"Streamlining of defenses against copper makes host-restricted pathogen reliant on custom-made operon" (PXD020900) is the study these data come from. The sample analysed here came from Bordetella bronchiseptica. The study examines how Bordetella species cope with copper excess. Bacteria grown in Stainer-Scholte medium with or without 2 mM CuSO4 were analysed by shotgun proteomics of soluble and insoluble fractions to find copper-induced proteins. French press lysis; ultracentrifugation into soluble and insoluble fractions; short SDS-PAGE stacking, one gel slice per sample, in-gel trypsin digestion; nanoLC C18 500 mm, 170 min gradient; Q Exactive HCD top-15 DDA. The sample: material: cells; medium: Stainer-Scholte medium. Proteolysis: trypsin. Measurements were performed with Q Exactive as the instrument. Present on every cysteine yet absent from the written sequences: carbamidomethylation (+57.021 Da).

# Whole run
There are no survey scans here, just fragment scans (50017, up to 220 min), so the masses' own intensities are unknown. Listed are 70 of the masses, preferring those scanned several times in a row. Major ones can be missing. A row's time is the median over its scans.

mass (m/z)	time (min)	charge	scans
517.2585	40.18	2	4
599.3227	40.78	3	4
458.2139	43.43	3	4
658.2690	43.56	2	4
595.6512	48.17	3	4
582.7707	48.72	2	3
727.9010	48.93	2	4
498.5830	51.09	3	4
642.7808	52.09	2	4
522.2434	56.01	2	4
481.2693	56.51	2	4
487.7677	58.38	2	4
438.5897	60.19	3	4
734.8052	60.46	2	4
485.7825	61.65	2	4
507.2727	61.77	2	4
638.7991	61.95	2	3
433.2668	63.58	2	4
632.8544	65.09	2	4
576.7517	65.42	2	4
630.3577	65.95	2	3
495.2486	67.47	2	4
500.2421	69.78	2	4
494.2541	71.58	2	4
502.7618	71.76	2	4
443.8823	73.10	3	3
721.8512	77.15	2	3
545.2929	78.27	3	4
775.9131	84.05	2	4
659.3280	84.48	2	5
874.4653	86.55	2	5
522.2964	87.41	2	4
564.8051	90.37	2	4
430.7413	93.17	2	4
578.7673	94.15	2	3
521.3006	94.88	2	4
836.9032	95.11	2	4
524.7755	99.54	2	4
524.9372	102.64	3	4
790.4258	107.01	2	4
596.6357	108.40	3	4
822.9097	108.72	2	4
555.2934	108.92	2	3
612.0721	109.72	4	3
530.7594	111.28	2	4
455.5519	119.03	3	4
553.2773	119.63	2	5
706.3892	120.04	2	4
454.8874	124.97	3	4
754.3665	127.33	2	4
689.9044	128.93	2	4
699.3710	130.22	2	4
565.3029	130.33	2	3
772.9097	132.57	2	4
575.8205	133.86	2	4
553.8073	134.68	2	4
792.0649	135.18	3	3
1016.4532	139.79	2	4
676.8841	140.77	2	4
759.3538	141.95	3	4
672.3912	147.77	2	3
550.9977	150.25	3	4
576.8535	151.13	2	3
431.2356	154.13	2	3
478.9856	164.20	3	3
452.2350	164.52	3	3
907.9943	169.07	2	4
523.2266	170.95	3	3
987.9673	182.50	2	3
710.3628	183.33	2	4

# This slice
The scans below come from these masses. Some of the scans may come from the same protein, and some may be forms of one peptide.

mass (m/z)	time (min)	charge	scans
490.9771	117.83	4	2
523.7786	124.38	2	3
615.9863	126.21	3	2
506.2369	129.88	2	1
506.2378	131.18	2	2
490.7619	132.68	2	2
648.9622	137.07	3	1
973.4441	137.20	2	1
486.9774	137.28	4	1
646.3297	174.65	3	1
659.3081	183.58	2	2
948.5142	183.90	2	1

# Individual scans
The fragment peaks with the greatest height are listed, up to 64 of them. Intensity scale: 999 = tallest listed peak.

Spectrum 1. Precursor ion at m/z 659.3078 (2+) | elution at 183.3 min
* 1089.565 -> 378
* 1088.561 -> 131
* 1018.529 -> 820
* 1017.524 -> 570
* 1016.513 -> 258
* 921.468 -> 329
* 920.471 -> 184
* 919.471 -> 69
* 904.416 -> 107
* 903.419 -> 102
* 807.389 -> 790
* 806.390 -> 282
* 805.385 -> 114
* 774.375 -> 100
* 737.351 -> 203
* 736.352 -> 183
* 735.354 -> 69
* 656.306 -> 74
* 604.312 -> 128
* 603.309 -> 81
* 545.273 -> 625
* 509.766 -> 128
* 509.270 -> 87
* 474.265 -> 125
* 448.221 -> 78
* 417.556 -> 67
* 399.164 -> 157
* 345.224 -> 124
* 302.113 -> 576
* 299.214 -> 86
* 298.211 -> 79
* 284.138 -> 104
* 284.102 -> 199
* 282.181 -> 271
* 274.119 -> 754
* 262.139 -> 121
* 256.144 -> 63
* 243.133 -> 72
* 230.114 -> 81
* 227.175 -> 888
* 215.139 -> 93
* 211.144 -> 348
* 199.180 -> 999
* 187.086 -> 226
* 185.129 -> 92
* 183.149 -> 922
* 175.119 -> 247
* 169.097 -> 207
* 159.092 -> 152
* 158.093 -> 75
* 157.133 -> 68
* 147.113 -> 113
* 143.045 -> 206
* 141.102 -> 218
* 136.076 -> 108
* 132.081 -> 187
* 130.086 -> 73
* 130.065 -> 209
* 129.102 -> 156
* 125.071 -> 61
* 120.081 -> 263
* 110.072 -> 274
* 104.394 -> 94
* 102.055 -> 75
Likeliest peptide: DWLETQPWDK (99%)
From: Phosphoribosylaminoimidazole-succinocarboxamide synthase (purC, Q7WMI1)
Annotation:
* 1089.565 -> 378 [unassigned]
* 1088.561 -> 131 [unassigned]
* 1018.529 -> 820 [unassigned]
* 1017.524 -> 570 [unassigned]
* 1016.513 -> 258 [y8]
* 921.468 -> 329 [unassigned]
* 920.471 -> 184 [unassigned]
* 919.471 -> 69 [unassigned]
* 904.416 -> 107 [y7 M+1]
* 903.419 -> 102 [y7]
* 807.389 -> 790 [unassigned]
* 806.390 -> 282 [unassigned]
* 805.385 -> 114 [unassigned]
* 774.375 -> 100 [y6]
* 737.351 -> 203 [unassigned]
* 736.352 -> 183 [unassigned]
* 735.354 -> 69 [unassigned]
* 656.306 -> 74 [y5-NH3]
* 604.312 -> 128 [unassigned]
* 603.309 -> 81 [unassigned]
* 545.273 -> 625 [y4]
* 509.766 -> 128 [unassigned]
* 509.270 -> 87 [unassigned]
* 474.265 -> 125 [unassigned]
* 448.221 -> 78 [y3]
* 417.556 -> 67 [unassigned]
* 399.164 -> 157 [int. PWD]
* 345.224 -> 124 [unassigned]
* 302.113 -> 576 [b2]
* 299.214 -> 86 [unassigned]
* 298.211 -> 79 [unassigned]
* 284.138 -> 104 [unassigned]
* 284.102 -> 199 [b2-H2O]
* 282.181 -> 271 [unassigned]
* 274.119 -> 754 [a2]
* 262.139 -> 121 [y2]
* 256.144 -> 63 [unassigned]
* 243.133 -> 72 [unassigned]
* 230.114 -> 81 [unassigned]
* 227.175 -> 888 [unassigned]
* 215.139 -> 93 [unassigned]
* 211.144 -> 348 [unassigned]
* 199.180 -> 999 [unassigned]
* 187.086 -> 226 [unassigned]
* 185.129 -> 92 [unassigned]
* 183.149 -> 922 [unassigned]
* 175.119 -> 247 [unassigned]
* 169.097 -> 207 [unassigned]
* 159.092 -> 152 [imm(W)]
* 158.093 -> 75 [unassigned]
* 157.133 -> 68 [unassigned]
* 147.113 -> 113 [y1]
* 143.045 -> 206 [unassigned]
* 141.102 -> 218 [unassigned]
* 136.076 -> 108 [unassigned]
* 132.081 -> 187 [unassigned]
* 130.086 -> 73 [y1-NH3]
* 130.065 -> 209 [unassigned]
* 129.102 -> 156 [y1-H2O]
* 125.071 -> 61 [unassigned]
* 120.081 -> 263 [unassigned]
* 110.072 -> 274 [unassigned]
* 104.394 -> 94 [unassigned]
* 102.055 -> 75 [imm(E)]

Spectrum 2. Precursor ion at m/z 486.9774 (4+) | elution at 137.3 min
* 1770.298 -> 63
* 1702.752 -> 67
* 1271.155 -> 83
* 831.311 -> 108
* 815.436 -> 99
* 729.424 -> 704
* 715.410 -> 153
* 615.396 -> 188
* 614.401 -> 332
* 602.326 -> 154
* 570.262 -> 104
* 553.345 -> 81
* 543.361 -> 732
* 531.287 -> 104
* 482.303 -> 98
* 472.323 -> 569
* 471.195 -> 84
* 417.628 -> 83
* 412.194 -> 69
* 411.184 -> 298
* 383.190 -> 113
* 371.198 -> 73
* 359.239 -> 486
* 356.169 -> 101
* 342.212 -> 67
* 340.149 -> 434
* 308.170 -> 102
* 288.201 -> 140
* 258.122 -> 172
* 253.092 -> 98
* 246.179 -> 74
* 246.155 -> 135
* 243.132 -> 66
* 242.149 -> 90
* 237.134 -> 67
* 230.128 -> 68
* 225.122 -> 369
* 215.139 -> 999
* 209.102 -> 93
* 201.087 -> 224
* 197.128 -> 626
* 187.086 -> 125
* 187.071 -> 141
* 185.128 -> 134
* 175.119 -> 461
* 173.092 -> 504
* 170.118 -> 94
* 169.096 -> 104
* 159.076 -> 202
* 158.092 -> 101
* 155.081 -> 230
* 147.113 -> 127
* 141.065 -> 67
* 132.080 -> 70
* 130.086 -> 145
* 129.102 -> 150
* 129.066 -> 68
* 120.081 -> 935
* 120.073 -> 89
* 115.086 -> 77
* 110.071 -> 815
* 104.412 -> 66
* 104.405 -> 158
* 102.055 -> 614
Likeliest peptide: AEFGMHDENVDFAHVVK (90%)
From: Phosphoribosylaminoimidazole-succinocarboxamide synthase (purC, Q7WMI1)
Annotation:
* 1770.298 -> 63 [unassigned]
* 1702.752 -> 67 [unassigned]
* 1271.155 -> 83 [unassigned]
* 831.311 -> 108 [unassigned]
* 815.436 -> 99 [y7]
* 729.424 -> 704 [unassigned]
* 715.410 -> 153 [unassigned]
* 615.396 -> 188 [unassigned]
* 614.401 -> 332 [unassigned]
* 602.326 -> 154 [unassigned]
* 570.262 -> 104 [unassigned]
* 553.345 -> 81 [y5]
* 543.361 -> 732 [unassigned]
* 531.287 -> 104 [unassigned]
* 482.303 -> 98 [y4]
* 472.323 -> 569 [unassigned]
* 471.195 -> 84 [int. DFAH]
* 417.628 -> 83 [unassigned]
* 412.194 -> 69 [unassigned]
* 411.184 -> 298 [unassigned]
* 383.190 -> 113 [unassigned]
* 371.198 -> 73 [unassigned]
* 359.239 -> 486 [unassigned]
* 356.169 -> 101 [int. FAH]
* 342.212 -> 67 [unassigned]
* 340.149 -> 434 [unassigned]
* 308.170 -> 102 [int. AHV]
* 288.201 -> 140 [unassigned]
* 258.122 -> 172 [unassigned]
* 253.092 -> 98 [unassigned]
* 246.179 -> 74 [y2]
* 246.155 -> 135 [unassigned]
* 243.132 -> 66 [unassigned]
* 242.149 -> 90 [unassigned]
* 237.134 -> 67 [unassigned]
* 230.128 -> 68 [unassigned]
* 225.122 -> 369 [unassigned]
* 215.139 -> 999 [unassigned]
* 209.102 -> 93 [unassigned]
* 201.087 -> 224 [b2]
* 197.128 -> 626 [unassigned]
* 187.086 -> 125 [unassigned]
* 187.071 -> 141 [unassigned]
* 185.128 -> 134 [unassigned]
* 175.119 -> 461 [unassigned]
* 173.092 -> 504 [a2]
* 170.118 -> 94 [unassigned]
* 169.096 -> 104 [unassigned]
* 159.076 -> 202 [unassigned]
* 158.092 -> 101 [unassigned]
* 155.081 -> 230 [unassigned]
* 147.113 -> 127 [y1]
* 141.065 -> 67 [unassigned]
* 132.080 -> 70 [unassigned]
* 130.086 -> 145 [y1-NH3]
* 129.102 -> 150 [y1-H2O]
* 129.066 -> 68 [unassigned]
* 120.081 -> 935 [imm(F)]
* 120.073 -> 89 [unassigned]
* 115.086 -> 77 [unassigned]
* 110.071 -> 815 [imm(H)]
* 104.412 -> 66 [unassigned]
* 104.405 -> 158 [unassigned]
* 102.055 -> 614 [imm(E)]
Likely co-fragmented peptide: ELDAALALR/2 at m/z 486.28, with y1 (175.119); b2 (243.132); y2 (288.201); y3 (359.239); y4 (472.323); y5 (543.361); y7 (729.424)

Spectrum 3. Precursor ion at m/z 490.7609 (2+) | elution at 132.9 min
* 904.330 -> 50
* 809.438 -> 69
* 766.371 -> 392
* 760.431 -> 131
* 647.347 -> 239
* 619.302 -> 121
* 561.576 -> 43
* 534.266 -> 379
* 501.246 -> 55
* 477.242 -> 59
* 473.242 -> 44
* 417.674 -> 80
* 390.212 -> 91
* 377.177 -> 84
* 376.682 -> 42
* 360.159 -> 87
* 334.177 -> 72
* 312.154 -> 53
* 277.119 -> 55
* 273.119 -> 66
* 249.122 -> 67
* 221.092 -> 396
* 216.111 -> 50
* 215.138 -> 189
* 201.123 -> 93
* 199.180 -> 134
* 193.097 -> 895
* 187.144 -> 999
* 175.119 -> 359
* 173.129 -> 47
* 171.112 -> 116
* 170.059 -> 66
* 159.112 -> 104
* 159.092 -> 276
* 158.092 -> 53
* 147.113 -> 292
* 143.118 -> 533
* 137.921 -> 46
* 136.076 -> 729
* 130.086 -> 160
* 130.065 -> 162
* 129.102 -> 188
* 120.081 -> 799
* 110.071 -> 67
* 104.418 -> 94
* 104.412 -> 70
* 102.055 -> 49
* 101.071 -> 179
Likeliest peptide: GYLIGSGWK (90%)
From: Phosphoribosylaminoimidazole-succinocarboxamide synthase (purC, Q7WMI1)
Annotation:
* 904.330 -> 50 [unassigned]
* 809.438 -> 69 [unassigned]
* 766.371 -> 392 [unassigned]
* 760.431 -> 131 [y7]
* 647.347 -> 239 [y6]
* 619.302 -> 121 [unassigned]
* 561.576 -> 43 [unassigned]
* 534.266 -> 379 [y5]
* 501.246 -> 55 [unassigned]
* 477.242 -> 59 [y4]
* 473.242 -> 44 [unassigned]
* 417.674 -> 80 [unassigned]
* 390.212 -> 91 [y3]
* 377.177 -> 84 [unassigned]
* 376.682 -> 42 [unassigned]
* 360.159 -> 87 [unassigned]
* 334.177 -> 72 [b3]
* 312.154 -> 53 [unassigned]
* 277.119 -> 55 [unassigned]
* 273.119 -> 66 [unassigned]
* 249.122 -> 67 [unassigned]
* 221.092 -> 396 [b2]
* 216.111 -> 50 [unassigned]
* 215.138 -> 189 [unassigned]
* 201.123 -> 93 [unassigned]
* 199.180 -> 134 [unassigned]
* 193.097 -> 895 [a2]
* 187.144 -> 999 [unassigned]
* 175.119 -> 359 [unassigned]
* 173.129 -> 47 [unassigned]
* 171.112 -> 116 [unassigned]
* 170.059 -> 66 [unassigned]
* 159.112 -> 104 [unassigned]
* 159.092 -> 276 [imm(W)]
* 158.092 -> 53 [unassigned]
* 147.113 -> 292 [y1]
* 143.118 -> 533 [unassigned]
* 137.921 -> 46 [unassigned]
* 136.076 -> 729 [imm(Y)]
* 130.086 -> 160 [y1-NH3]
* 130.065 -> 162 [unassigned]
* 129.102 -> 188 [y1-H2O]
* 120.081 -> 799 [unassigned]
* 110.071 -> 67 [unassigned]
* 104.418 -> 94 [unassigned]
* 104.412 -> 70 [unassigned]
* 102.055 -> 49 [unassigned]
* 101.071 -> 179 [unassigned]

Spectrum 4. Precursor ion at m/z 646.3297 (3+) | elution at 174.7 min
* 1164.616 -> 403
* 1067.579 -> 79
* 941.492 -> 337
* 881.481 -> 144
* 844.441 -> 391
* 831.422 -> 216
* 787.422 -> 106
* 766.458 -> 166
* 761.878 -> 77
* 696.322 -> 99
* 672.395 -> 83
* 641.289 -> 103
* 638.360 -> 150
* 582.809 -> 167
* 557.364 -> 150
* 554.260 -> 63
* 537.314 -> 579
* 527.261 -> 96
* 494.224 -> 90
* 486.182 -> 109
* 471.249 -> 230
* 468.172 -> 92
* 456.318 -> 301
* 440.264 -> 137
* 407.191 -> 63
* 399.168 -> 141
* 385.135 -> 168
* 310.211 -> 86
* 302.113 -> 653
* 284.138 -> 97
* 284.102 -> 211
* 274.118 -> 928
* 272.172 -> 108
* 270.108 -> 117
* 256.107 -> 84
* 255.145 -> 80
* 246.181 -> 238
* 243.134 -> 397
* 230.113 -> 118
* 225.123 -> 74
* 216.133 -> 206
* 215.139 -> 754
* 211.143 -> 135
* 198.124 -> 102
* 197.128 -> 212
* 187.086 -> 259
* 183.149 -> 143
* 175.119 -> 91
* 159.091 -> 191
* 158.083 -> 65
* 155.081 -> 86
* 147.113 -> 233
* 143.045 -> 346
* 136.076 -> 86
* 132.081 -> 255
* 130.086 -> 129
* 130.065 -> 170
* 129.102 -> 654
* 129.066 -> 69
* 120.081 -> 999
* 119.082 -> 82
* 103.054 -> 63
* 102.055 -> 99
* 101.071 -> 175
Relative to scan 1, the neutral mass is about 619.37 Da heavier. Shared peaks include that scan's b2. Shifted by that mass: that scan's y3 to 1067.579 (y9 here), y4 to 1164.616 (y10 here).
Likeliest peptide: DWLETQPWDKTPPAPR (90%)
From: Phosphoribosylaminoimidazole-succinocarboxamide synthase (purC, Q7WMI1)
Annotation:
* 1164.616 -> 403 [y10]
* 1067.579 -> 79 [y9]
* 941.492 -> 337 [unassigned]
* 881.481 -> 144 [y8]
* 844.441 -> 391 [unassigned]
* 831.422 -> 216 [unassigned]
* 787.422 -> 106 [unassigned]
* 766.458 -> 166 [y7]
* 761.878 -> 77 [y13^2]
* 696.322 -> 99 [unassigned]
* 672.395 -> 83 [unassigned]
* 641.289 -> 103 [b10-H2O^2]
* 638.360 -> 150 [y6]
* 582.809 -> 167 [y10^2]
* 557.364 -> 150 [unassigned]
* 554.260 -> 63 [unassigned]
* 537.314 -> 579 [y5]
* 527.261 -> 96 [int. PWDK]
* 494.224 -> 90 [unassigned]
* 486.182 -> 109 [unassigned]
* 471.249 -> 230 [unassigned]
* 468.172 -> 92 [unassigned]
* 456.318 -> 301 [unassigned]
* 440.264 -> 137 [y4]
* 407.191 -> 63 [unassigned]
* 399.168 -> 141 [int. PWD]
* 385.135 -> 168 [unassigned]
* 310.211 -> 86 [unassigned]
* 302.113 -> 653 [b2]
* 284.138 -> 97 [unassigned]
* 284.102 -> 211 [b2-H2O]
* 274.118 -> 928 [a2]
* 272.172 -> 108 [y2]
* 270.108 -> 117 [unassigned]
* 256.107 -> 84 [unassigned]
* 255.145 -> 80 [y2-NH3]
* 246.181 -> 238 [unassigned]
* 243.134 -> 397 [unassigned]
* 230.113 -> 118 [unassigned]
* 225.123 -> 74 [unassigned]
* 216.133 -> 206 [unassigned]
* 215.139 -> 754 [unassigned]
* 211.143 -> 135 [unassigned]
* 198.124 -> 102 [unassigned]
* 197.128 -> 212 [unassigned]
* 187.086 -> 259 [unassigned]
* 183.149 -> 143 [unassigned]
* 175.119 -> 91 [y1]
* 159.091 -> 191 [imm(W)]
* 158.083 -> 65 [unassigned]
* 155.081 -> 86 [unassigned]
* 147.113 -> 233 [unassigned]
* 143.045 -> 346 [unassigned]
* 136.076 -> 86 [unassigned]
* 132.081 -> 255 [unassigned]
* 130.086 -> 129 [unassigned]
* 130.065 -> 170 [unassigned]
* 129.102 -> 654 [unassigned]
* 129.066 -> 69 [unassigned]
* 120.081 -> 999 [unassigned]
* 119.082 -> 82 [unassigned]
* 103.054 -> 63 [unassigned]
* 102.055 -> 99 [imm(E)]
* 101.071 -> 175 [imm(Q)]
Likely co-fragmented peptide: ELLSKYDFPGDDTPIVK/3 at m/z 646.34, with y1 (147.113); b2 (243.134); y2 (246.181); y4 (456.318); y5 (557.364); y6 (672.395); y7 (787.422); y8 (844.441); y9 (941.492)

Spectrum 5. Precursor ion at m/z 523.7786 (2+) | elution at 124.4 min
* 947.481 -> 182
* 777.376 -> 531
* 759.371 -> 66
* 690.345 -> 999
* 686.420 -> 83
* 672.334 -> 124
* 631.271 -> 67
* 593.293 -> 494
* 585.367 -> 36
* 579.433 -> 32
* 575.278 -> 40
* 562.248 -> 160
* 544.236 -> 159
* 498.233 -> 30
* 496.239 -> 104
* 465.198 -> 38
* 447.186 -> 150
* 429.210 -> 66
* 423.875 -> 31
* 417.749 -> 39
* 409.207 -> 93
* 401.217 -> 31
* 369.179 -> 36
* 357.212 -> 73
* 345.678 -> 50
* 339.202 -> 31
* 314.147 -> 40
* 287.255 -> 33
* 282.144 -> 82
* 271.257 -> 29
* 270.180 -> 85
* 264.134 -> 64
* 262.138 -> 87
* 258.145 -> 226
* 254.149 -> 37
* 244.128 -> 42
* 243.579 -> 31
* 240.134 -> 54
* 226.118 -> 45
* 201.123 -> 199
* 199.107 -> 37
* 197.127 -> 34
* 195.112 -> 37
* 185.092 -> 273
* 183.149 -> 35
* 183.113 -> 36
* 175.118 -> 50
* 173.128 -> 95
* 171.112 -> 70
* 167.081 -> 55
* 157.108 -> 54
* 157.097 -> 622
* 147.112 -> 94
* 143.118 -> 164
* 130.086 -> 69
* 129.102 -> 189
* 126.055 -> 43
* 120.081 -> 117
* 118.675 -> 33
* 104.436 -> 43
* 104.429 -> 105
Likeliest peptide: VGISPPSFDK (99%)
From: Phosphoribosylaminoimidazole-succinocarboxamide synthase (purC, Q7WMI1)
Annotation:
* 947.481 -> 182 [y9]
* 777.376 -> 531 [y7]
* 759.371 -> 66 [y7-H2O]
* 690.345 -> 999 [y6]
* 686.420 -> 83 [unassigned]
* 672.334 -> 124 [y6-H2O]
* 631.271 -> 67 [unassigned]
* 593.293 -> 494 [y5]
* 585.367 -> 36 [unassigned]
* 579.433 -> 32 [unassigned]
* 575.278 -> 40 [y5-H2O]
* 562.248 -> 160 [unassigned]
* 544.236 -> 159 [int. PPSFD]
* 498.233 -> 30 [unassigned]
* 496.239 -> 104 [y4]
* 465.198 -> 38 [unassigned]
* 447.186 -> 150 [int. PSFD]
* 429.210 -> 66 [int. PPSF]
* 423.875 -> 31 [unassigned]
* 417.749 -> 39 [unassigned]
* 409.207 -> 93 [y3]
* 401.217 -> 31 [unassigned]
* 369.179 -> 36 [int. SPPS]
* 357.212 -> 73 [b4]
* 345.678 -> 50 [y6^2]
* 339.202 -> 31 [b4-H2O]
* 314.147 -> 40 [unassigned]
* 287.255 -> 33 [unassigned]
* 282.144 -> 82 [int. SPP]
* 271.257 -> 29 [unassigned]
* 270.180 -> 85 [b3]
* 264.134 -> 64 [int. SPP-H2O]
* 262.138 -> 87 [y2]
* 258.145 -> 226 [int. GIS]
* 254.149 -> 37 [unassigned]
* 244.128 -> 42 [y2-H2O]
* 243.579 -> 31 [unassigned]
* 240.134 -> 54 [int. GIS-H2O]
* 226.118 -> 45 [unassigned]
* 201.123 -> 199 [int. IS]
* 199.107 -> 37 [unassigned]
* 197.127 -> 34 [unassigned]
* 195.112 -> 37 [int. PP]
* 185.092 -> 273 [int. SP]
* 183.149 -> 35 [unassigned]
* 183.113 -> 36 [int. IS-H2O]
* 175.118 -> 50 [unassigned]
* 173.128 -> 95 [int. IS-CO]
* 171.112 -> 70 [int. GI]
* 167.081 -> 55 [int. SP-H2O]
* 157.108 -> 54 [unassigned]
* 157.097 -> 622 [b2]
* 147.112 -> 94 [y1]
* 143.118 -> 164 [int. GI-CO]
* 130.086 -> 69 [y1-NH3]
* 129.102 -> 189 [a2]
* 126.055 -> 43 [unassigned]
* 120.081 -> 117 [imm(F)]
* 118.675 -> 33 [unassigned]
* 104.436 -> 43 [unassigned]
* 104.429 -> 105 [unassigned]

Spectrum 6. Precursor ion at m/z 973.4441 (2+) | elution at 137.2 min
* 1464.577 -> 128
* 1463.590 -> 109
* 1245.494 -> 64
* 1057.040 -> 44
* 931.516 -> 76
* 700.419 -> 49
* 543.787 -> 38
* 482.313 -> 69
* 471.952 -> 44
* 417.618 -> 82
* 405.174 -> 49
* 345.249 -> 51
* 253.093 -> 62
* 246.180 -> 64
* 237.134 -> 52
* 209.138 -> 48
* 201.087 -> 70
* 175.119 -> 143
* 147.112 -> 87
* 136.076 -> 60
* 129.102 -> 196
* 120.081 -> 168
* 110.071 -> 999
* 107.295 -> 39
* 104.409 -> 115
Likeliest peptide: AEFGMHDENVDFAHVVK with an M+1 precursor (65%); alternatively AEFGMHDEN(+0.98)VDFAHVVK (25%)
From: Phosphoribosylaminoimidazole-succinocarboxamide synthase (purC, Q7WMI1)
Annotation for the first candidate:
* 1464.577 -> 128 [unassigned]
* 1463.590 -> 109 [b13]
* 1245.494 -> 64 [b11]
* 1057.040 -> 44 [unassigned]
* 931.516 -> 76 [unassigned]
* 700.419 -> 49 [y6]
* 543.787 -> 38 [unassigned]
* 482.313 -> 69 [y4]
* 471.952 -> 44 [unassigned]
* 417.618 -> 82 [unassigned]
* 405.174 -> 49 [b4]
* 345.249 -> 51 [y3]
* 253.093 -> 62 [int. HD]
* 246.180 -> 64 [y2]
* 237.134 -> 52 [int. HV]
* 209.138 -> 48 [int. HV-CO]
* 201.087 -> 70 [b2]
* 175.119 -> 143 [unassigned]
* 147.112 -> 87 [y1]
* 136.076 -> 60 [unassigned]
* 129.102 -> 196 [y1-H2O]
* 120.081 -> 168 [imm(F)]
* 110.071 -> 999 [imm(H)]
* 107.295 -> 39 [unassigned]
* 104.409 -> 115 [unassigned]

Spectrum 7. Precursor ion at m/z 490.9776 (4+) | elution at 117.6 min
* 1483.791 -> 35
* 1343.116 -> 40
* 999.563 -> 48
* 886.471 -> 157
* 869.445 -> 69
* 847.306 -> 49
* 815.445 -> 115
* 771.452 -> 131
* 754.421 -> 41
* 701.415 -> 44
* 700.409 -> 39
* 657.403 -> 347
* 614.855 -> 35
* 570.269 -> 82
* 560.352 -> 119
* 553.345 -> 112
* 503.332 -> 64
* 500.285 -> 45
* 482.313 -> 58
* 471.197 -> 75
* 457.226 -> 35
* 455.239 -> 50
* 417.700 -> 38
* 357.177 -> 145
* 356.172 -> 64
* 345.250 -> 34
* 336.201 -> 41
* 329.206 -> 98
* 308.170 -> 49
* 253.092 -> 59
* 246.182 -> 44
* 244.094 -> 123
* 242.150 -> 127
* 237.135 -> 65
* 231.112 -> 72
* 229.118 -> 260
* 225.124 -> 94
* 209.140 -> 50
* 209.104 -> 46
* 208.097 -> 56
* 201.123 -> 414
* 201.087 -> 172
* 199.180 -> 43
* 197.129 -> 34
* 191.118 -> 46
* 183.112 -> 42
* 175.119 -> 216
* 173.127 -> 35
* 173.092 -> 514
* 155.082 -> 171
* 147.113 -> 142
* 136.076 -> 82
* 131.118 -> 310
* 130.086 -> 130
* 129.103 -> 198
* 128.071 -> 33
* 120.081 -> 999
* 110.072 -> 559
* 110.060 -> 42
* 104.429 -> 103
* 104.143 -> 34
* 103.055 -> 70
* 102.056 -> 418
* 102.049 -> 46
Compared with scan 2, the neutral mass is about 16.00 Da heavier. Shared peaks include scan 2's b2, y1, y2, y4, y5 and y7.
Likeliest peptide: AEFGM(+15.99)HDENVDFAHVVK (99%)
From: Phosphoribosylaminoimidazole-succinocarboxamide synthase (purC, Q7WMI1)
Annotation:
* 1483.791 -> 35 [unassigned]
* 1343.116 -> 40 [unassigned]
* 999.563 -> 48 [unassigned]
* 886.471 -> 157 [unassigned]
* 869.445 -> 69 [unassigned]
* 847.306 -> 49 [unassigned]
* 815.445 -> 115 [y7]
* 771.452 -> 131 [unassigned]
* 754.421 -> 41 [unassigned]
* 701.415 -> 44 [unassigned]
* 700.409 -> 39 [y6]
* 657.403 -> 347 [unassigned]
* 614.855 -> 35 [unassigned]
* 570.269 -> 82 [unassigned]
* 560.352 -> 119 [unassigned]
* 553.345 -> 112 [y5]
* 503.332 -> 64 [unassigned]
* 500.285 -> 45 [unassigned]
* 482.313 -> 58 [y4]
* 471.197 -> 75 [int. DFAH]
* 457.226 -> 35 [unassigned]
* 455.239 -> 50 [int. FAHV]
* 417.700 -> 38 [unassigned]
* 357.177 -> 145 [unassigned]
* 356.172 -> 64 [int. FAH]
* 345.250 -> 34 [y3]
* 336.201 -> 41 [unassigned]
* 329.206 -> 98 [unassigned]
* 308.170 -> 49 [int. AHV]
* 253.092 -> 59 [unassigned]
* 246.182 -> 44 [y2]
* 244.094 -> 123 [unassigned]
* 242.150 -> 127 [unassigned]
* 237.135 -> 65 [unassigned]
* 231.112 -> 72 [unassigned]
* 229.118 -> 260 [unassigned]
* 225.124 -> 94 [unassigned]
* 209.140 -> 50 [unassigned]
* 209.104 -> 46 [unassigned]
* 208.097 -> 56 [unassigned]
* 201.123 -> 414 [unassigned]
* 201.087 -> 172 [b2]
* 199.180 -> 43 [unassigned]
* 197.129 -> 34 [unassigned]
* 191.118 -> 46 [unassigned]
* 183.112 -> 42 [unassigned]
* 175.119 -> 216 [unassigned]
* 173.127 -> 35 [y3^2]
* 173.092 -> 514 [a2]
* 155.082 -> 171 [unassigned]
* 147.113 -> 142 [y1]
* 136.076 -> 82 [unassigned]
* 131.118 -> 310 [unassigned]
* 130.086 -> 130 [y1-NH3]
* 129.103 -> 198 [y1-H2O]
* 128.071 -> 33 [unassigned]
* 120.081 -> 999 [imm(F)]
* 110.072 -> 559 [imm(H)]
* 110.060 -> 42 [unassigned]
* 104.429 -> 103 [unassigned]
* 104.143 -> 34 [unassigned]
* 103.055 -> 70 [unassigned]
* 102.056 -> 418 [imm(E)]
* 102.049 -> 46 [unassigned]
Likely co-fragmented peptide: LQDLLDNPGSLKR/3 at m/z 490.28, with y1 (175.119); b2 (242.150); b3 (357.177); y4 (503.332); y5 (560.352); y6 (657.403); y7 (771.452); y8 (886.471); y9 (999.563)

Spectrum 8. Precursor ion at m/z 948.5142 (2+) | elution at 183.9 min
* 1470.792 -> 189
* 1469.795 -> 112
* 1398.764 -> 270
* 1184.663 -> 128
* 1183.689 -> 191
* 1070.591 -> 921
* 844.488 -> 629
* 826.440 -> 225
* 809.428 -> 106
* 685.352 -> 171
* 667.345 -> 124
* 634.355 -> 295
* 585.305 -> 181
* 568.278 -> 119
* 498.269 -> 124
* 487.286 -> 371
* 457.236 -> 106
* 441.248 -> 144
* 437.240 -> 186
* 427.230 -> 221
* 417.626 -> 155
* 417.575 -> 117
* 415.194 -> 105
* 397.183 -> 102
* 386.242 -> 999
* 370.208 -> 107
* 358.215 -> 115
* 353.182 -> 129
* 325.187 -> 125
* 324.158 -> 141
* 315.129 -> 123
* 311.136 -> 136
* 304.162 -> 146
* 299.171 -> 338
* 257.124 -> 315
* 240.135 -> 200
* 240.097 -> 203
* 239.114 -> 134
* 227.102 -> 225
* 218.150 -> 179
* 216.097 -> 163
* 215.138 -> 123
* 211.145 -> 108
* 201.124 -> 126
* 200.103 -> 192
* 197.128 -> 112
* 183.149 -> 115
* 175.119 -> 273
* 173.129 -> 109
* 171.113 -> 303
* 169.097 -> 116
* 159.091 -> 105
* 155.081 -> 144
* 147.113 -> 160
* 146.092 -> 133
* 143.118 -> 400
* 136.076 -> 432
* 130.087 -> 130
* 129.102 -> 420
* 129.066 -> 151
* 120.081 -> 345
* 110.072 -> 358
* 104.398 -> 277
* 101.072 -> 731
Likeliest peptide: GLQQASQLPEPIFTPAAK (99%)
From: Phosphoribosylaminoimidazole-succinocarboxamide synthase (purC, Q7WMI1)
Annotation:
* 1470.792 -> 189 [y14 M+1]
* 1469.795 -> 112 [y14]
* 1398.764 -> 270 [y13]
* 1184.663 -> 128 [unassigned]
* 1183.689 -> 191 [y11]
* 1070.591 -> 921 [y10]
* 844.488 -> 629 [y8]
* 826.440 -> 225 [b8]
* 809.428 -> 106 [b8-NH3]
* 685.352 -> 171 [int. PEPIFT]
* 667.345 -> 124 [unassigned]
* 634.355 -> 295 [y6]
* 585.305 -> 181 [b6]
* 568.278 -> 119 [b6-NH3]
* 498.269 -> 124 [b5]
* 487.286 -> 371 [y5]
* 457.236 -> 106 [unassigned]
* 441.248 -> 144 [int. LQQA]
* 437.240 -> 186 [int. LPEP]
* 427.230 -> 221 [b4]
* 417.626 -> 155 [unassigned]
* 417.575 -> 117 [unassigned]
* 415.194 -> 105 [int. QQAS]
* 397.183 -> 102 [unassigned]
* 386.242 -> 999 [y4]
* 370.208 -> 107 [int. LQQ]
* 358.215 -> 115 [int. PIF]
* 353.182 -> 129 [unassigned]
* 325.187 -> 125 [unassigned]
* 324.158 -> 141 [int. PEP]
* 315.129 -> 123 [unassigned]
* 311.136 -> 136 [unassigned]
* 304.162 -> 146 [unassigned]
* 299.171 -> 338 [b3]
* 257.124 -> 315 [int. QQ]
* 240.135 -> 200 [int. PAA]
* 240.097 -> 203 [unassigned]
* 239.114 -> 134 [unassigned]
* 227.102 -> 225 [int. PE]
* 218.150 -> 179 [y2]
* 216.097 -> 163 [int. SQ]
* 215.138 -> 123 [unassigned]
* 211.145 -> 108 [int. LP]
* 201.124 -> 126 [y2-NH3]
* 200.103 -> 192 [int. QA]
* 197.128 -> 112 [unassigned]
* 183.149 -> 115 [int. LP-CO]
* 175.119 -> 273 [unassigned]
* 173.129 -> 109 [unassigned]
* 171.113 -> 303 [b2]
* 169.097 -> 116 [int. PA]
* 159.091 -> 105 [unassigned]
* 155.081 -> 144 [unassigned]
* 147.113 -> 160 [y1]
* 146.092 -> 133 [unassigned]
* 143.118 -> 400 [a2]
* 136.076 -> 432 [unassigned]
* 130.087 -> 130 [y1-NH3]
* 129.102 -> 420 [y1-H2O]
* 129.066 -> 151 [unassigned]
* 120.081 -> 345 [imm(F)]
* 110.072 -> 358 [unassigned]
* 104.398 -> 277 [unassigned]
* 101.072 -> 731 [imm(Q)]

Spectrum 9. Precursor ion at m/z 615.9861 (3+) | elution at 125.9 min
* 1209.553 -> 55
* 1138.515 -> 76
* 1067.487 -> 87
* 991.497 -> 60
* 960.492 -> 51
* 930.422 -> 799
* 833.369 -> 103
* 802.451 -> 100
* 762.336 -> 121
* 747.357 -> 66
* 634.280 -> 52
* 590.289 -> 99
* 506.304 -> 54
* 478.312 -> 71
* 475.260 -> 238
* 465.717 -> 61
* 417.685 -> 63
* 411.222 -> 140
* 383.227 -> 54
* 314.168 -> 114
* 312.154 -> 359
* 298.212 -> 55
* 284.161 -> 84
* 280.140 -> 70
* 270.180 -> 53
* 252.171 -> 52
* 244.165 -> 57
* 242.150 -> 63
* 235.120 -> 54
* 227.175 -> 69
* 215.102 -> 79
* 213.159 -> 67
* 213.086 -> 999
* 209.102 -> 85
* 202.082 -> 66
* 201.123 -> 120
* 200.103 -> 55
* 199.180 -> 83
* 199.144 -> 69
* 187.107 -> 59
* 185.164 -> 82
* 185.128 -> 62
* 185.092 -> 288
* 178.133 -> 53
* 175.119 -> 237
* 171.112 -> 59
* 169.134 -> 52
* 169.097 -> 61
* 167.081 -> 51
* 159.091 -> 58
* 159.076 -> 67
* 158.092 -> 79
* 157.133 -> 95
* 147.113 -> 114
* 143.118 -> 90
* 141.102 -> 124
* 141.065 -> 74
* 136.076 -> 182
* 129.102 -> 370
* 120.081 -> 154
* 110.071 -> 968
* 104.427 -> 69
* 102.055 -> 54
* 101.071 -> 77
Likeliest peptide: AGIIAIGLAM(+15.99)TAFM(+15.99)FMR (25%); alternatively AGIIAIGLAMTAFM(+15.99)FM(+15.99)R (20%); alternatively AGIIAIGLAM(+15.99)TAFMFM(+15.99)R (10%); alternatively none of these (45%)
From: Probable membrane transporter protein (L490_3770, A0ABR4RJH6), if the peptide is right
Annotation for the first candidate:
* 1209.553 -> 55 [unassigned]
* 1138.515 -> 76 [unassigned]
* 1067.487 -> 87 [unassigned]
* 991.497 -> 60 [unassigned]
* 960.492 -> 51 [unassigned]
* 930.422 -> 799 [unassigned]
* 833.369 -> 103 [unassigned]
* 802.451 -> 100 [unassigned]
* 762.336 -> 121 [unassigned]
* 747.357 -> 66 [unassigned]
* 634.280 -> 52 [unassigned]
* 590.289 -> 99 [unassigned]
* 506.304 -> 54 [unassigned]
* 478.312 -> 71 [unassigned]
* 475.260 -> 238 [unassigned]
* 465.717 -> 61 [unassigned]
* 417.685 -> 63 [unassigned]
* 411.222 -> 140 [unassigned]
* 383.227 -> 54 [unassigned]
* 314.168 -> 114 [unassigned]
* 312.154 -> 359 [unassigned]
* 298.212 -> 55 [unassigned]
* 284.161 -> 84 [unassigned]
* 280.140 -> 70 [unassigned]
* 270.180 -> 53 [unassigned]
* 252.171 -> 52 [unassigned]
* 244.165 -> 57 [unassigned]
* 242.150 -> 63 [b3]
* 235.120 -> 54 [unassigned]
* 227.175 -> 69 [unassigned]
* 215.102 -> 79 [unassigned]
* 213.159 -> 67 [unassigned]
* 213.086 -> 999 [unassigned]
* 209.102 -> 85 [unassigned]
* 202.082 -> 66 [unassigned]
* 201.123 -> 120 [unassigned]
* 200.103 -> 55 [unassigned]
* 199.180 -> 83 [unassigned]
* 199.144 -> 69 [unassigned]
* 187.107 -> 59 [unassigned]
* 185.164 -> 82 [unassigned]
* 185.128 -> 62 [unassigned]
* 185.092 -> 288 [unassigned]
* 178.133 -> 53 [unassigned]
* 175.119 -> 237 [y1]
* 171.112 -> 59 [unassigned]
* 169.134 -> 52 [unassigned]
* 169.097 -> 61 [unassigned]
* 167.081 -> 51 [unassigned]
* 159.091 -> 58 [unassigned]
* 159.076 -> 67 [unassigned]
* 158.092 -> 79 [y1-NH3]
* 157.133 -> 95 [unassigned]
* 147.113 -> 114 [unassigned]
* 143.118 -> 90 [unassigned]
* 141.102 -> 124 [unassigned]
* 141.065 -> 74 [unassigned]
* 136.076 -> 182 [unassigned]
* 129.102 -> 370 [unassigned]
* 120.081 -> 154 [imm(F)]
* 110.071 -> 968 [unassigned]
* 104.427 -> 69 [unassigned]
* 102.055 -> 54 [unassigned]
* 101.071 -> 77 [a2]

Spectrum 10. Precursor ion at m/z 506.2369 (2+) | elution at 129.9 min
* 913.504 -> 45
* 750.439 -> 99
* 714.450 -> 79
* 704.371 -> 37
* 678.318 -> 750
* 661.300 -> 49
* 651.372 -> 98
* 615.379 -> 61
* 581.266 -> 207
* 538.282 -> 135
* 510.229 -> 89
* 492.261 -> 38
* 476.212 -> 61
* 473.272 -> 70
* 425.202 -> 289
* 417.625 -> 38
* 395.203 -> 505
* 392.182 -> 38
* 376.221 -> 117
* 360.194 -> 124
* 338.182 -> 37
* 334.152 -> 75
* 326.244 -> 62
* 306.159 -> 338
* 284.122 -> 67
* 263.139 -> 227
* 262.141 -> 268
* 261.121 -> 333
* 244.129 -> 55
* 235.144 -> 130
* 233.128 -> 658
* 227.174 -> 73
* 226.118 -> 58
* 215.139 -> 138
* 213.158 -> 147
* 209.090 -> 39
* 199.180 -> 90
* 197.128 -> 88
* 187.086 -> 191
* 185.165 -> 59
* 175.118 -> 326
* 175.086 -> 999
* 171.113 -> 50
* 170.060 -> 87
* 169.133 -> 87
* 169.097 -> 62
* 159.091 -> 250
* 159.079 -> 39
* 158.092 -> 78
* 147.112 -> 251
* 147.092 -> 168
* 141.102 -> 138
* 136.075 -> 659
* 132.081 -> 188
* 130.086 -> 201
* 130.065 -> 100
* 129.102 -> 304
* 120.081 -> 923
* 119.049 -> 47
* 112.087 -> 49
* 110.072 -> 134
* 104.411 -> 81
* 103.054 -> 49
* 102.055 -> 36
Likeliest peptide: FWPADGYR (99%)
From: Phosphoribosylaminoimidazole-succinocarboxamide synthase (purC, Q7WMI1)
Annotation:
* 913.504 -> 45 [unassigned]
* 750.439 -> 99 [unassigned]
* 714.450 -> 79 [unassigned]
* 704.371 -> 37 [unassigned]
* 678.318 -> 750 [y6]
* 661.300 -> 49 [unassigned]
* 651.372 -> 98 [unassigned]
* 615.379 -> 61 [unassigned]
* 581.266 -> 207 [y5]
* 538.282 -> 135 [unassigned]
* 510.229 -> 89 [y4]
* 492.261 -> 38 [unassigned]
* 476.212 -> 61 [unassigned]
* 473.272 -> 70 [unassigned]
* 425.202 -> 289 [unassigned]
* 417.625 -> 38 [unassigned]
* 395.203 -> 505 [y3]
* 392.182 -> 38 [unassigned]
* 376.221 -> 117 [unassigned]
* 360.194 -> 124 [unassigned]
* 338.182 -> 37 [y2]
* 334.152 -> 75 [b2]
* 326.244 -> 62 [unassigned]
* 306.159 -> 338 [a2]
* 284.122 -> 67 [int. PAD]
* 263.139 -> 227 [unassigned]
* 262.141 -> 268 [unassigned]
* 261.121 -> 333 [unassigned]
* 244.129 -> 55 [unassigned]
* 235.144 -> 130 [unassigned]
* 233.128 -> 658 [unassigned]
* 227.174 -> 73 [unassigned]
* 226.118 -> 58 [unassigned]
* 215.139 -> 138 [unassigned]
* 213.158 -> 147 [unassigned]
* 209.090 -> 39 [unassigned]
* 199.180 -> 90 [unassigned]
* 197.128 -> 88 [unassigned]
* 187.086 -> 191 [unassigned]
* 185.165 -> 59 [unassigned]
* 175.118 -> 326 [y1]
* 175.086 -> 999 [unassigned]
* 171.113 -> 50 [unassigned]
* 170.060 -> 87 [unassigned]
* 169.133 -> 87 [unassigned]
* 169.097 -> 62 [unassigned]
* 159.091 -> 250 [imm(W)]
* 159.079 -> 39 [unassigned]
* 158.092 -> 78 [y1-NH3]
* 147.112 -> 251 [unassigned]
* 147.092 -> 168 [unassigned]
* 141.102 -> 138 [unassigned]
* 136.075 -> 659 [imm(Y)]
* 132.081 -> 188 [unassigned]
* 130.086 -> 201 [unassigned]
* 130.065 -> 100 [unassigned]
* 129.102 -> 304 [unassigned]
* 120.081 -> 923 [imm(F)]
* 119.049 -> 47 [unassigned]
* 112.087 -> 49 [imm(R-NH3)]
* 110.072 -> 134 [unassigned]
* 104.411 -> 81 [unassigned]
* 103.054 -> 49 [unassigned]
* 102.055 -> 36 [unassigned]

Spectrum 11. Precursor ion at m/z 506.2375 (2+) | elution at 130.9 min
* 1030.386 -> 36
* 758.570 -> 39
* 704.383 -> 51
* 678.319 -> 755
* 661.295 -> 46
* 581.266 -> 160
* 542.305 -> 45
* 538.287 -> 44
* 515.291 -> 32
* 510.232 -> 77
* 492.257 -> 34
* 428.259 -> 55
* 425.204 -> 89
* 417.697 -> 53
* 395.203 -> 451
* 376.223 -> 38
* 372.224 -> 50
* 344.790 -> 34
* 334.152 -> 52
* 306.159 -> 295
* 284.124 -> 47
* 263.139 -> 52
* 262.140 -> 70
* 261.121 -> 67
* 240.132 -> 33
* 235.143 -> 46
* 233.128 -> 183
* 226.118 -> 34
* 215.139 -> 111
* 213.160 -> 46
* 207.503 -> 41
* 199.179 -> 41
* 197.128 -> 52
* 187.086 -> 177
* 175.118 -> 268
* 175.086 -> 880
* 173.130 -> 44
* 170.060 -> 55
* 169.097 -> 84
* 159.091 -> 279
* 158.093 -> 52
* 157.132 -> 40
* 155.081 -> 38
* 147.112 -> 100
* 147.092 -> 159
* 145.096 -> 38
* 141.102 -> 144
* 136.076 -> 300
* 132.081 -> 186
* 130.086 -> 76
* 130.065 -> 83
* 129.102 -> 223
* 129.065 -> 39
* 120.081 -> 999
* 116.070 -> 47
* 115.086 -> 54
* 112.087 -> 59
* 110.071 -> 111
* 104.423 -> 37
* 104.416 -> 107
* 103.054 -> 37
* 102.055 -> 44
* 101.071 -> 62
Same precursor as scan 10. The peaks in common include that scan's b2, y1, y3, y4, y5 and y6.
Likeliest peptide: FWPADGYR (99%)
From: Phosphoribosylaminoimidazole-succinocarboxamide synthase (purC, Q7WMI1)
Annotation:
* 1030.386 -> 36 [unassigned]
* 758.570 -> 39 [unassigned]
* 704.383 -> 51 [unassigned]
* 678.319 -> 755 [y6]
* 661.295 -> 46 [y6-NH3]
* 581.266 -> 160 [y5]
* 542.305 -> 45 [unassigned]
* 538.287 -> 44 [unassigned]
* 515.291 -> 32 [unassigned]
* 510.232 -> 77 [y4]
* 492.257 -> 34 [unassigned]
* 428.259 -> 55 [unassigned]
* 425.204 -> 89 [unassigned]
* 417.697 -> 53 [unassigned]
* 395.203 -> 451 [y3]
* 376.223 -> 38 [unassigned]
* 372.224 -> 50 [unassigned]
* 344.790 -> 34 [unassigned]
* 334.152 -> 52 [b2]
* 306.159 -> 295 [a2]
* 284.124 -> 47 [int. PAD]
* 263.139 -> 52 [unassigned]
* 262.140 -> 70 [unassigned]
* 261.121 -> 67 [unassigned]
* 240.132 -> 33 [unassigned]
* 235.143 -> 46 [unassigned]
* 233.128 -> 183 [unassigned]
* 226.118 -> 34 [unassigned]
* 215.139 -> 111 [unassigned]
* 213.160 -> 46 [unassigned]
* 207.503 -> 41 [unassigned]
* 199.179 -> 41 [unassigned]
* 197.128 -> 52 [unassigned]
* 187.086 -> 177 [unassigned]
* 175.118 -> 268 [y1]
* 175.086 -> 880 [unassigned]
* 173.130 -> 44 [unassigned]
* 170.060 -> 55 [unassigned]
* 169.097 -> 84 [int. PA]
* 159.091 -> 279 [imm(W)]
* 158.093 -> 52 [y1-NH3]
* 157.132 -> 40 [unassigned]
* 155.081 -> 38 [unassigned]
* 147.112 -> 100 [unassigned]
* 147.092 -> 159 [unassigned]
* 145.096 -> 38 [unassigned]
* 141.102 -> 144 [int. PA-CO]
* 136.076 -> 300 [imm(Y)]
* 132.081 -> 186 [unassigned]
* 130.086 -> 76 [unassigned]
* 130.065 -> 83 [unassigned]
* 129.102 -> 223 [unassigned]
* 129.065 -> 39 [unassigned]
* 120.081 -> 999 [imm(F)]
* 116.070 -> 47 [unassigned]
* 115.086 -> 54 [unassigned]
* 112.087 -> 59 [imm(R-NH3)]
* 110.071 -> 111 [unassigned]
* 104.423 -> 37 [unassigned]
* 104.416 -> 107 [unassigned]
* 103.054 -> 37 [unassigned]
* 102.055 -> 44 [unassigned]
* 101.071 -> 62 [unassigned]

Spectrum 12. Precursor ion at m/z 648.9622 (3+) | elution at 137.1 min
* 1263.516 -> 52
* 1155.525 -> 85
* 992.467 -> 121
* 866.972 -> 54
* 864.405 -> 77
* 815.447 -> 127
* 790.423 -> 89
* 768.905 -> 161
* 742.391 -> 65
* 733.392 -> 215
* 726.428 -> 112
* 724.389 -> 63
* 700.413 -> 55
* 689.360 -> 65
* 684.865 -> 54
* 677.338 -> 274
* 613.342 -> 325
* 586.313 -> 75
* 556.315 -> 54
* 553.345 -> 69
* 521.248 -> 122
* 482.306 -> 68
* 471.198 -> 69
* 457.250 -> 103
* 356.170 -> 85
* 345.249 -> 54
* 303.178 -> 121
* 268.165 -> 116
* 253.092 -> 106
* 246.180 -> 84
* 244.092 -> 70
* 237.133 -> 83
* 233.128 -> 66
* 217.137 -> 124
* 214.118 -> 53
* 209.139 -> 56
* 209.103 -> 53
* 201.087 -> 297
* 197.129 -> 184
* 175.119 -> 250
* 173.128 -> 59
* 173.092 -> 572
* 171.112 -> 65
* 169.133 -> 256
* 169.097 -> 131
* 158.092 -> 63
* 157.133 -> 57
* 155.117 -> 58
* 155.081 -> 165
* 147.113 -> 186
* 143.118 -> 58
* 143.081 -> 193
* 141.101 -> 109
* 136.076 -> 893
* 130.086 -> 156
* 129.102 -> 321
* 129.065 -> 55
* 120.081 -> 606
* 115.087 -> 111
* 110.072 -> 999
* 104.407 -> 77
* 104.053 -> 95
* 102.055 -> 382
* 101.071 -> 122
The same neutral mass as scan 2, at another charge and at about the same time. Recurring here: scan 2's b2, y1, y2, y4, y5 and y7.
Likeliest peptide: AEFGMHDENVDFAHVVK (90%)
From: Phosphoribosylaminoimidazole-succinocarboxamide synthase (purC, Q7WMI1)
Annotation:
* 1263.516 -> 52 [unassigned]
* 1155.525 -> 85 [unassigned]
* 992.467 -> 121 [unassigned]
* 866.972 -> 54 [unassigned]
* 864.405 -> 77 [unassigned]
* 815.447 -> 127 [y7]
* 790.423 -> 89 [unassigned]
* 768.905 -> 161 [unassigned]
* 742.391 -> 65 [unassigned]
* 733.392 -> 215 [unassigned]
* 726.428 -> 112 [unassigned]
* 724.389 -> 63 [unassigned]
* 700.413 -> 55 [y6]
* 689.360 -> 65 [unassigned]
* 684.865 -> 54 [unassigned]
* 677.338 -> 274 [unassigned]
* 613.342 -> 325 [unassigned]
* 586.313 -> 75 [unassigned]
* 556.315 -> 54 [unassigned]
* 553.345 -> 69 [y5]
* 521.248 -> 122 [unassigned]
* 482.306 -> 68 [y4]
* 471.198 -> 69 [int. DFAH]
* 457.250 -> 103 [unassigned]
* 356.170 -> 85 [int. FAH]
* 345.249 -> 54 [y3]
* 303.178 -> 121 [unassigned]
* 268.165 -> 116 [unassigned]
* 253.092 -> 106 [unassigned]
* 246.180 -> 84 [y2]
* 244.092 -> 70 [unassigned]
* 237.133 -> 83 [unassigned]
* 233.128 -> 66 [unassigned]
* 217.137 -> 124 [unassigned]
* 214.118 -> 53 [unassigned]
* 209.139 -> 56 [unassigned]
* 209.103 -> 53 [unassigned]
* 201.087 -> 297 [b2]
* 197.129 -> 184 [unassigned]
* 175.119 -> 250 [unassigned]
* 173.128 -> 59 [y3^2]
* 173.092 -> 572 [a2]
* 171.112 -> 65 [unassigned]
* 169.133 -> 256 [unassigned]
* 169.097 -> 131 [unassigned]
* 158.092 -> 63 [unassigned]
* 157.133 -> 57 [unassigned]
* 155.117 -> 58 [unassigned]
* 155.081 -> 165 [unassigned]
* 147.113 -> 186 [y1]
* 143.118 -> 58 [unassigned]
* 143.081 -> 193 [unassigned]
* 141.101 -> 109 [unassigned]
* 136.076 -> 893 [unassigned]
* 130.086 -> 156 [y1-NH3]
* 129.102 -> 321 [y1-H2O]
* 129.065 -> 55 [unassigned]
* 120.081 -> 606 [imm(F)]
* 115.087 -> 111 [unassigned]
* 110.072 -> 999 [imm(H)]
* 104.407 -> 77 [unassigned]
* 104.053 -> 95 [imm(M)]
* 102.055 -> 382 [imm(E)]
* 101.071 -> 122 [unassigned]

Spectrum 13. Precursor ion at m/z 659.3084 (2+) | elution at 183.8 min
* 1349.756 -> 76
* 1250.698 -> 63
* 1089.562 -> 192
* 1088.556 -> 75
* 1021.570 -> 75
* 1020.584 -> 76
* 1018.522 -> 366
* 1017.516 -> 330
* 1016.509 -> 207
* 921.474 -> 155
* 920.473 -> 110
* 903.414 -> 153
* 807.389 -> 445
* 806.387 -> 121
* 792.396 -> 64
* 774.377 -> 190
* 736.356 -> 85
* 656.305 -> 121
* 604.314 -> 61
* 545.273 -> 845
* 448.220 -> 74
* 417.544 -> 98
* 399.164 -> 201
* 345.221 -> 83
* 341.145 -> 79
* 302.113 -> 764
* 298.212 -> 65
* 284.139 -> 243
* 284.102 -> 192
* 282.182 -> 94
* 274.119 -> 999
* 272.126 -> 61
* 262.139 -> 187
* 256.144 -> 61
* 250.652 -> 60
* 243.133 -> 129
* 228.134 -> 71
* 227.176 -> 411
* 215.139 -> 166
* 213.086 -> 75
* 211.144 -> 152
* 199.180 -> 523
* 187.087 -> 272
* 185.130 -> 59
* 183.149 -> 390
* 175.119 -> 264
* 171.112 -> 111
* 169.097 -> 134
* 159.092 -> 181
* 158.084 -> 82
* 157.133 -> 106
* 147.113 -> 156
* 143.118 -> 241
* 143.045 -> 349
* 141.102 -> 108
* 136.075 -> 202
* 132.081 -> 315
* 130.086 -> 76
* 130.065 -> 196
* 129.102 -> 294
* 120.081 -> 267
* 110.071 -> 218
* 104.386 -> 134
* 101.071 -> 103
Same precursor as scan 1. Shared peaks include that scan's b2, y1, y2, y3, y4, y6, y7 and y8.
Likeliest peptide: DWLETQPWDK (99%)
From: Phosphoribosylaminoimidazole-succinocarboxamide synthase (purC, Q7WMI1)
Annotation:
* 1349.756 -> 76 [unassigned]
* 1250.698 -> 63 [unassigned]
* 1089.562 -> 192 [unassigned]
* 1088.556 -> 75 [unassigned]
* 1021.570 -> 75 [unassigned]
* 1020.584 -> 76 [unassigned]
* 1018.522 -> 366 [unassigned]
* 1017.516 -> 330 [unassigned]
* 1016.509 -> 207 [y8]
* 921.474 -> 155 [unassigned]
* 920.473 -> 110 [unassigned]
* 903.414 -> 153 [y7]
* 807.389 -> 445 [unassigned]
* 806.387 -> 121 [unassigned]
* 792.396 -> 64 [unassigned]
* 774.377 -> 190 [y6]
* 736.356 -> 85 [unassigned]
* 656.305 -> 121 [y5-NH3]
* 604.314 -> 61 [unassigned]
* 545.273 -> 845 [y4]
* 448.220 -> 74 [y3]
* 417.544 -> 98 [unassigned]
* 399.164 -> 201 [int. PWD]
* 345.221 -> 83 [unassigned]
* 341.145 -> 79 [unassigned]
* 302.113 -> 764 [b2]
* 298.212 -> 65 [unassigned]
* 284.139 -> 243 [unassigned]
* 284.102 -> 192 [b2-H2O]
* 282.182 -> 94 [unassigned]
* 274.119 -> 999 [a2]
* 272.126 -> 61 [unassigned]
* 262.139 -> 187 [y2]
* 256.144 -> 61 [unassigned]
* 250.652 -> 60 [unassigned]
* 243.133 -> 129 [unassigned]
* 228.134 -> 71 [unassigned]
* 227.176 -> 411 [unassigned]
* 215.139 -> 166 [unassigned]
* 213.086 -> 75 [unassigned]
* 211.144 -> 152 [unassigned]
* 199.180 -> 523 [unassigned]
* 187.087 -> 272 [unassigned]
* 185.130 -> 59 [unassigned]
* 183.149 -> 390 [unassigned]
* 175.119 -> 264 [unassigned]
* 171.112 -> 111 [unassigned]
* 169.097 -> 134 [unassigned]
* 159.092 -> 181 [imm(W)]
* 158.084 -> 82 [unassigned]
* 157.133 -> 106 [unassigned]
* 147.113 -> 156 [y1]
* 143.118 -> 241 [unassigned]
* 143.045 -> 349 [unassigned]
* 141.102 -> 108 [unassigned]
* 136.075 -> 202 [unassigned]
* 132.081 -> 315 [unassigned]
* 130.086 -> 76 [y1-NH3]
* 130.065 -> 196 [unassigned]
* 129.102 -> 294 [y1-H2O]
* 120.081 -> 267 [unassigned]
* 110.071 -> 218 [unassigned]
* 104.386 -> 134 [unassigned]
* 101.071 -> 103 [imm(Q)]

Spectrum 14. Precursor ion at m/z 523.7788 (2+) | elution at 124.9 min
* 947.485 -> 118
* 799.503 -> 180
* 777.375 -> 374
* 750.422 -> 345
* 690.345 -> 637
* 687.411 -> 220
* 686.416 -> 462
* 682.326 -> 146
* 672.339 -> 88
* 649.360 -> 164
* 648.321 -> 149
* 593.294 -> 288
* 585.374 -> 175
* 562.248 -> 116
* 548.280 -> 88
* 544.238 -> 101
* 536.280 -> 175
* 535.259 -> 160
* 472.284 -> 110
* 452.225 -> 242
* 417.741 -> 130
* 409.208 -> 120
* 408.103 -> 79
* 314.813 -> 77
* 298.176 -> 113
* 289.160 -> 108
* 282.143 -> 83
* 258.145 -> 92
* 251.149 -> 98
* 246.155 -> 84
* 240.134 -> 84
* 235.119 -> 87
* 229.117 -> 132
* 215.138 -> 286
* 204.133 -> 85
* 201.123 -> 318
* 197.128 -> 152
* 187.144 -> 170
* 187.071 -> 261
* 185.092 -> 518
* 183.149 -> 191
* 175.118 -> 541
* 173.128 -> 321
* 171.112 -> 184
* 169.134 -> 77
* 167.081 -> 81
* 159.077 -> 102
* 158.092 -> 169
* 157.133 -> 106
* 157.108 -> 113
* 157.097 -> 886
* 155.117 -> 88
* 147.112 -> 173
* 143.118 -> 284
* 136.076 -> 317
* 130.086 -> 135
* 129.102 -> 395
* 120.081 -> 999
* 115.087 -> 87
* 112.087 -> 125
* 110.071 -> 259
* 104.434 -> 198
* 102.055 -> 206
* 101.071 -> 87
Same precursor as scan 5. Recurring here: scan 5's b2, y1, y3, y5, y6, y7 and y9.
Likeliest peptide: VGISPPSFDK (99%)
From: Phosphoribosylaminoimidazole-succinocarboxamide synthase (purC, Q7WMI1)
Annotation:
* 947.485 -> 118 [y9]
* 799.503 -> 180 [unassigned]
* 777.375 -> 374 [y7]
* 750.422 -> 345 [unassigned]
* 690.345 -> 637 [y6]
* 687.411 -> 220 [unassigned]
* 686.416 -> 462 [unassigned]
* 682.326 -> 146 [unassigned]
* 672.339 -> 88 [y6-H2O]
* 649.360 -> 164 [unassigned]
* 648.321 -> 149 [unassigned]
* 593.294 -> 288 [y5]
* 585.374 -> 175 [unassigned]
* 562.248 -> 116 [unassigned]
* 548.280 -> 88 [unassigned]
* 544.238 -> 101 [int. PPSFD]
* 536.280 -> 175 [unassigned]
* 535.259 -> 160 [unassigned]
* 472.284 -> 110 [unassigned]
* 452.225 -> 242 [unassigned]
* 417.741 -> 130 [unassigned]
* 409.208 -> 120 [y3]
* 408.103 -> 79 [unassigned]
* 314.813 -> 77 [unassigned]
* 298.176 -> 113 [int. ISP]
* 289.160 -> 108 [unassigned]
* 282.143 -> 83 [int. SPP]
* 258.145 -> 92 [int. GIS]
* 251.149 -> 98 [unassigned]
* 246.155 -> 84 [unassigned]
* 240.134 -> 84 [int. GIS-H2O]
* 235.119 -> 87 [unassigned]
* 229.117 -> 132 [unassigned]
* 215.138 -> 286 [unassigned]
* 204.133 -> 85 [unassigned]
* 201.123 -> 318 [unassigned]
* 197.128 -> 152 [unassigned]
* 187.144 -> 170 [unassigned]
* 187.071 -> 261 [unassigned]
* 185.092 -> 518 [unassigned]
* 183.149 -> 191 [unassigned]
* 175.118 -> 541 [unassigned]
* 173.128 -> 321 [unassigned]
* 171.112 -> 184 [unassigned]
* 169.134 -> 77 [unassigned]
* 167.081 -> 81 [unassigned]
* 159.077 -> 102 [unassigned]
* 158.092 -> 169 [unassigned]
* 157.133 -> 106 [unassigned]
* 157.108 -> 113 [unassigned]
* 157.097 -> 886 [b2]
* 155.117 -> 88 [unassigned]
* 147.112 -> 173 [y1]
* 143.118 -> 284 [unassigned]
* 136.076 -> 317 [unassigned]
* 130.086 -> 135 [y1-NH3]
* 129.102 -> 395 [a2]
* 120.081 -> 999 [imm(F)]
* 115.087 -> 87 [unassigned]
* 112.087 -> 125 [unassigned]
* 110.071 -> 259 [unassigned]
* 104.434 -> 198 [unassigned]
* 102.055 -> 206 [unassigned]
* 101.071 -> 87 [unassigned]

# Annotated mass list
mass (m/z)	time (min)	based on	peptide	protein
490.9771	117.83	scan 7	AEFGM(+15.99)HDENVDFAHVVK	purC
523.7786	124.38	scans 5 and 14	VGISPPSFDK	purC
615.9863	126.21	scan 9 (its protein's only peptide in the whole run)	AGIIAIGLAM(+15.99)TAFM(+15.99)FMR (only a guess)	Probable membrane transporter protein (A0ABR4RJH6), if the peptide is right (rests on one peptide)
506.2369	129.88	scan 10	FWPADGYR	purC
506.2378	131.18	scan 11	FWPADGYR	purC
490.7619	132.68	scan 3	GYLIGSGWK	purC
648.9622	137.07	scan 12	AEFGMHDENVDFAHVVK	purC
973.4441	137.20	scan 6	AEFGMHDENVDFAHVVK with an M+1 precursor (uncertain)	purC
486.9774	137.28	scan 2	AEFGMHDENVDFAHVVK	purC
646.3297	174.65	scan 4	DWLETQPWDKTPPAPR	purC
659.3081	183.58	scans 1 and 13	DWLETQPWDK	purC
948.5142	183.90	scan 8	GLQQASQLPEPIFTPAAK	purC

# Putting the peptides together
- Scans 1, 2, 3, 4, 5, 6, 7, 8, 10, 11, 12, 13 and 14: 7 peptides of Phosphoribosylaminoimidazole-succinocarboxamide synthase (purC, Q7WMI1). These scans cover residues 115-123, 139-173, 234-251 and 256-271 of its 293 residues.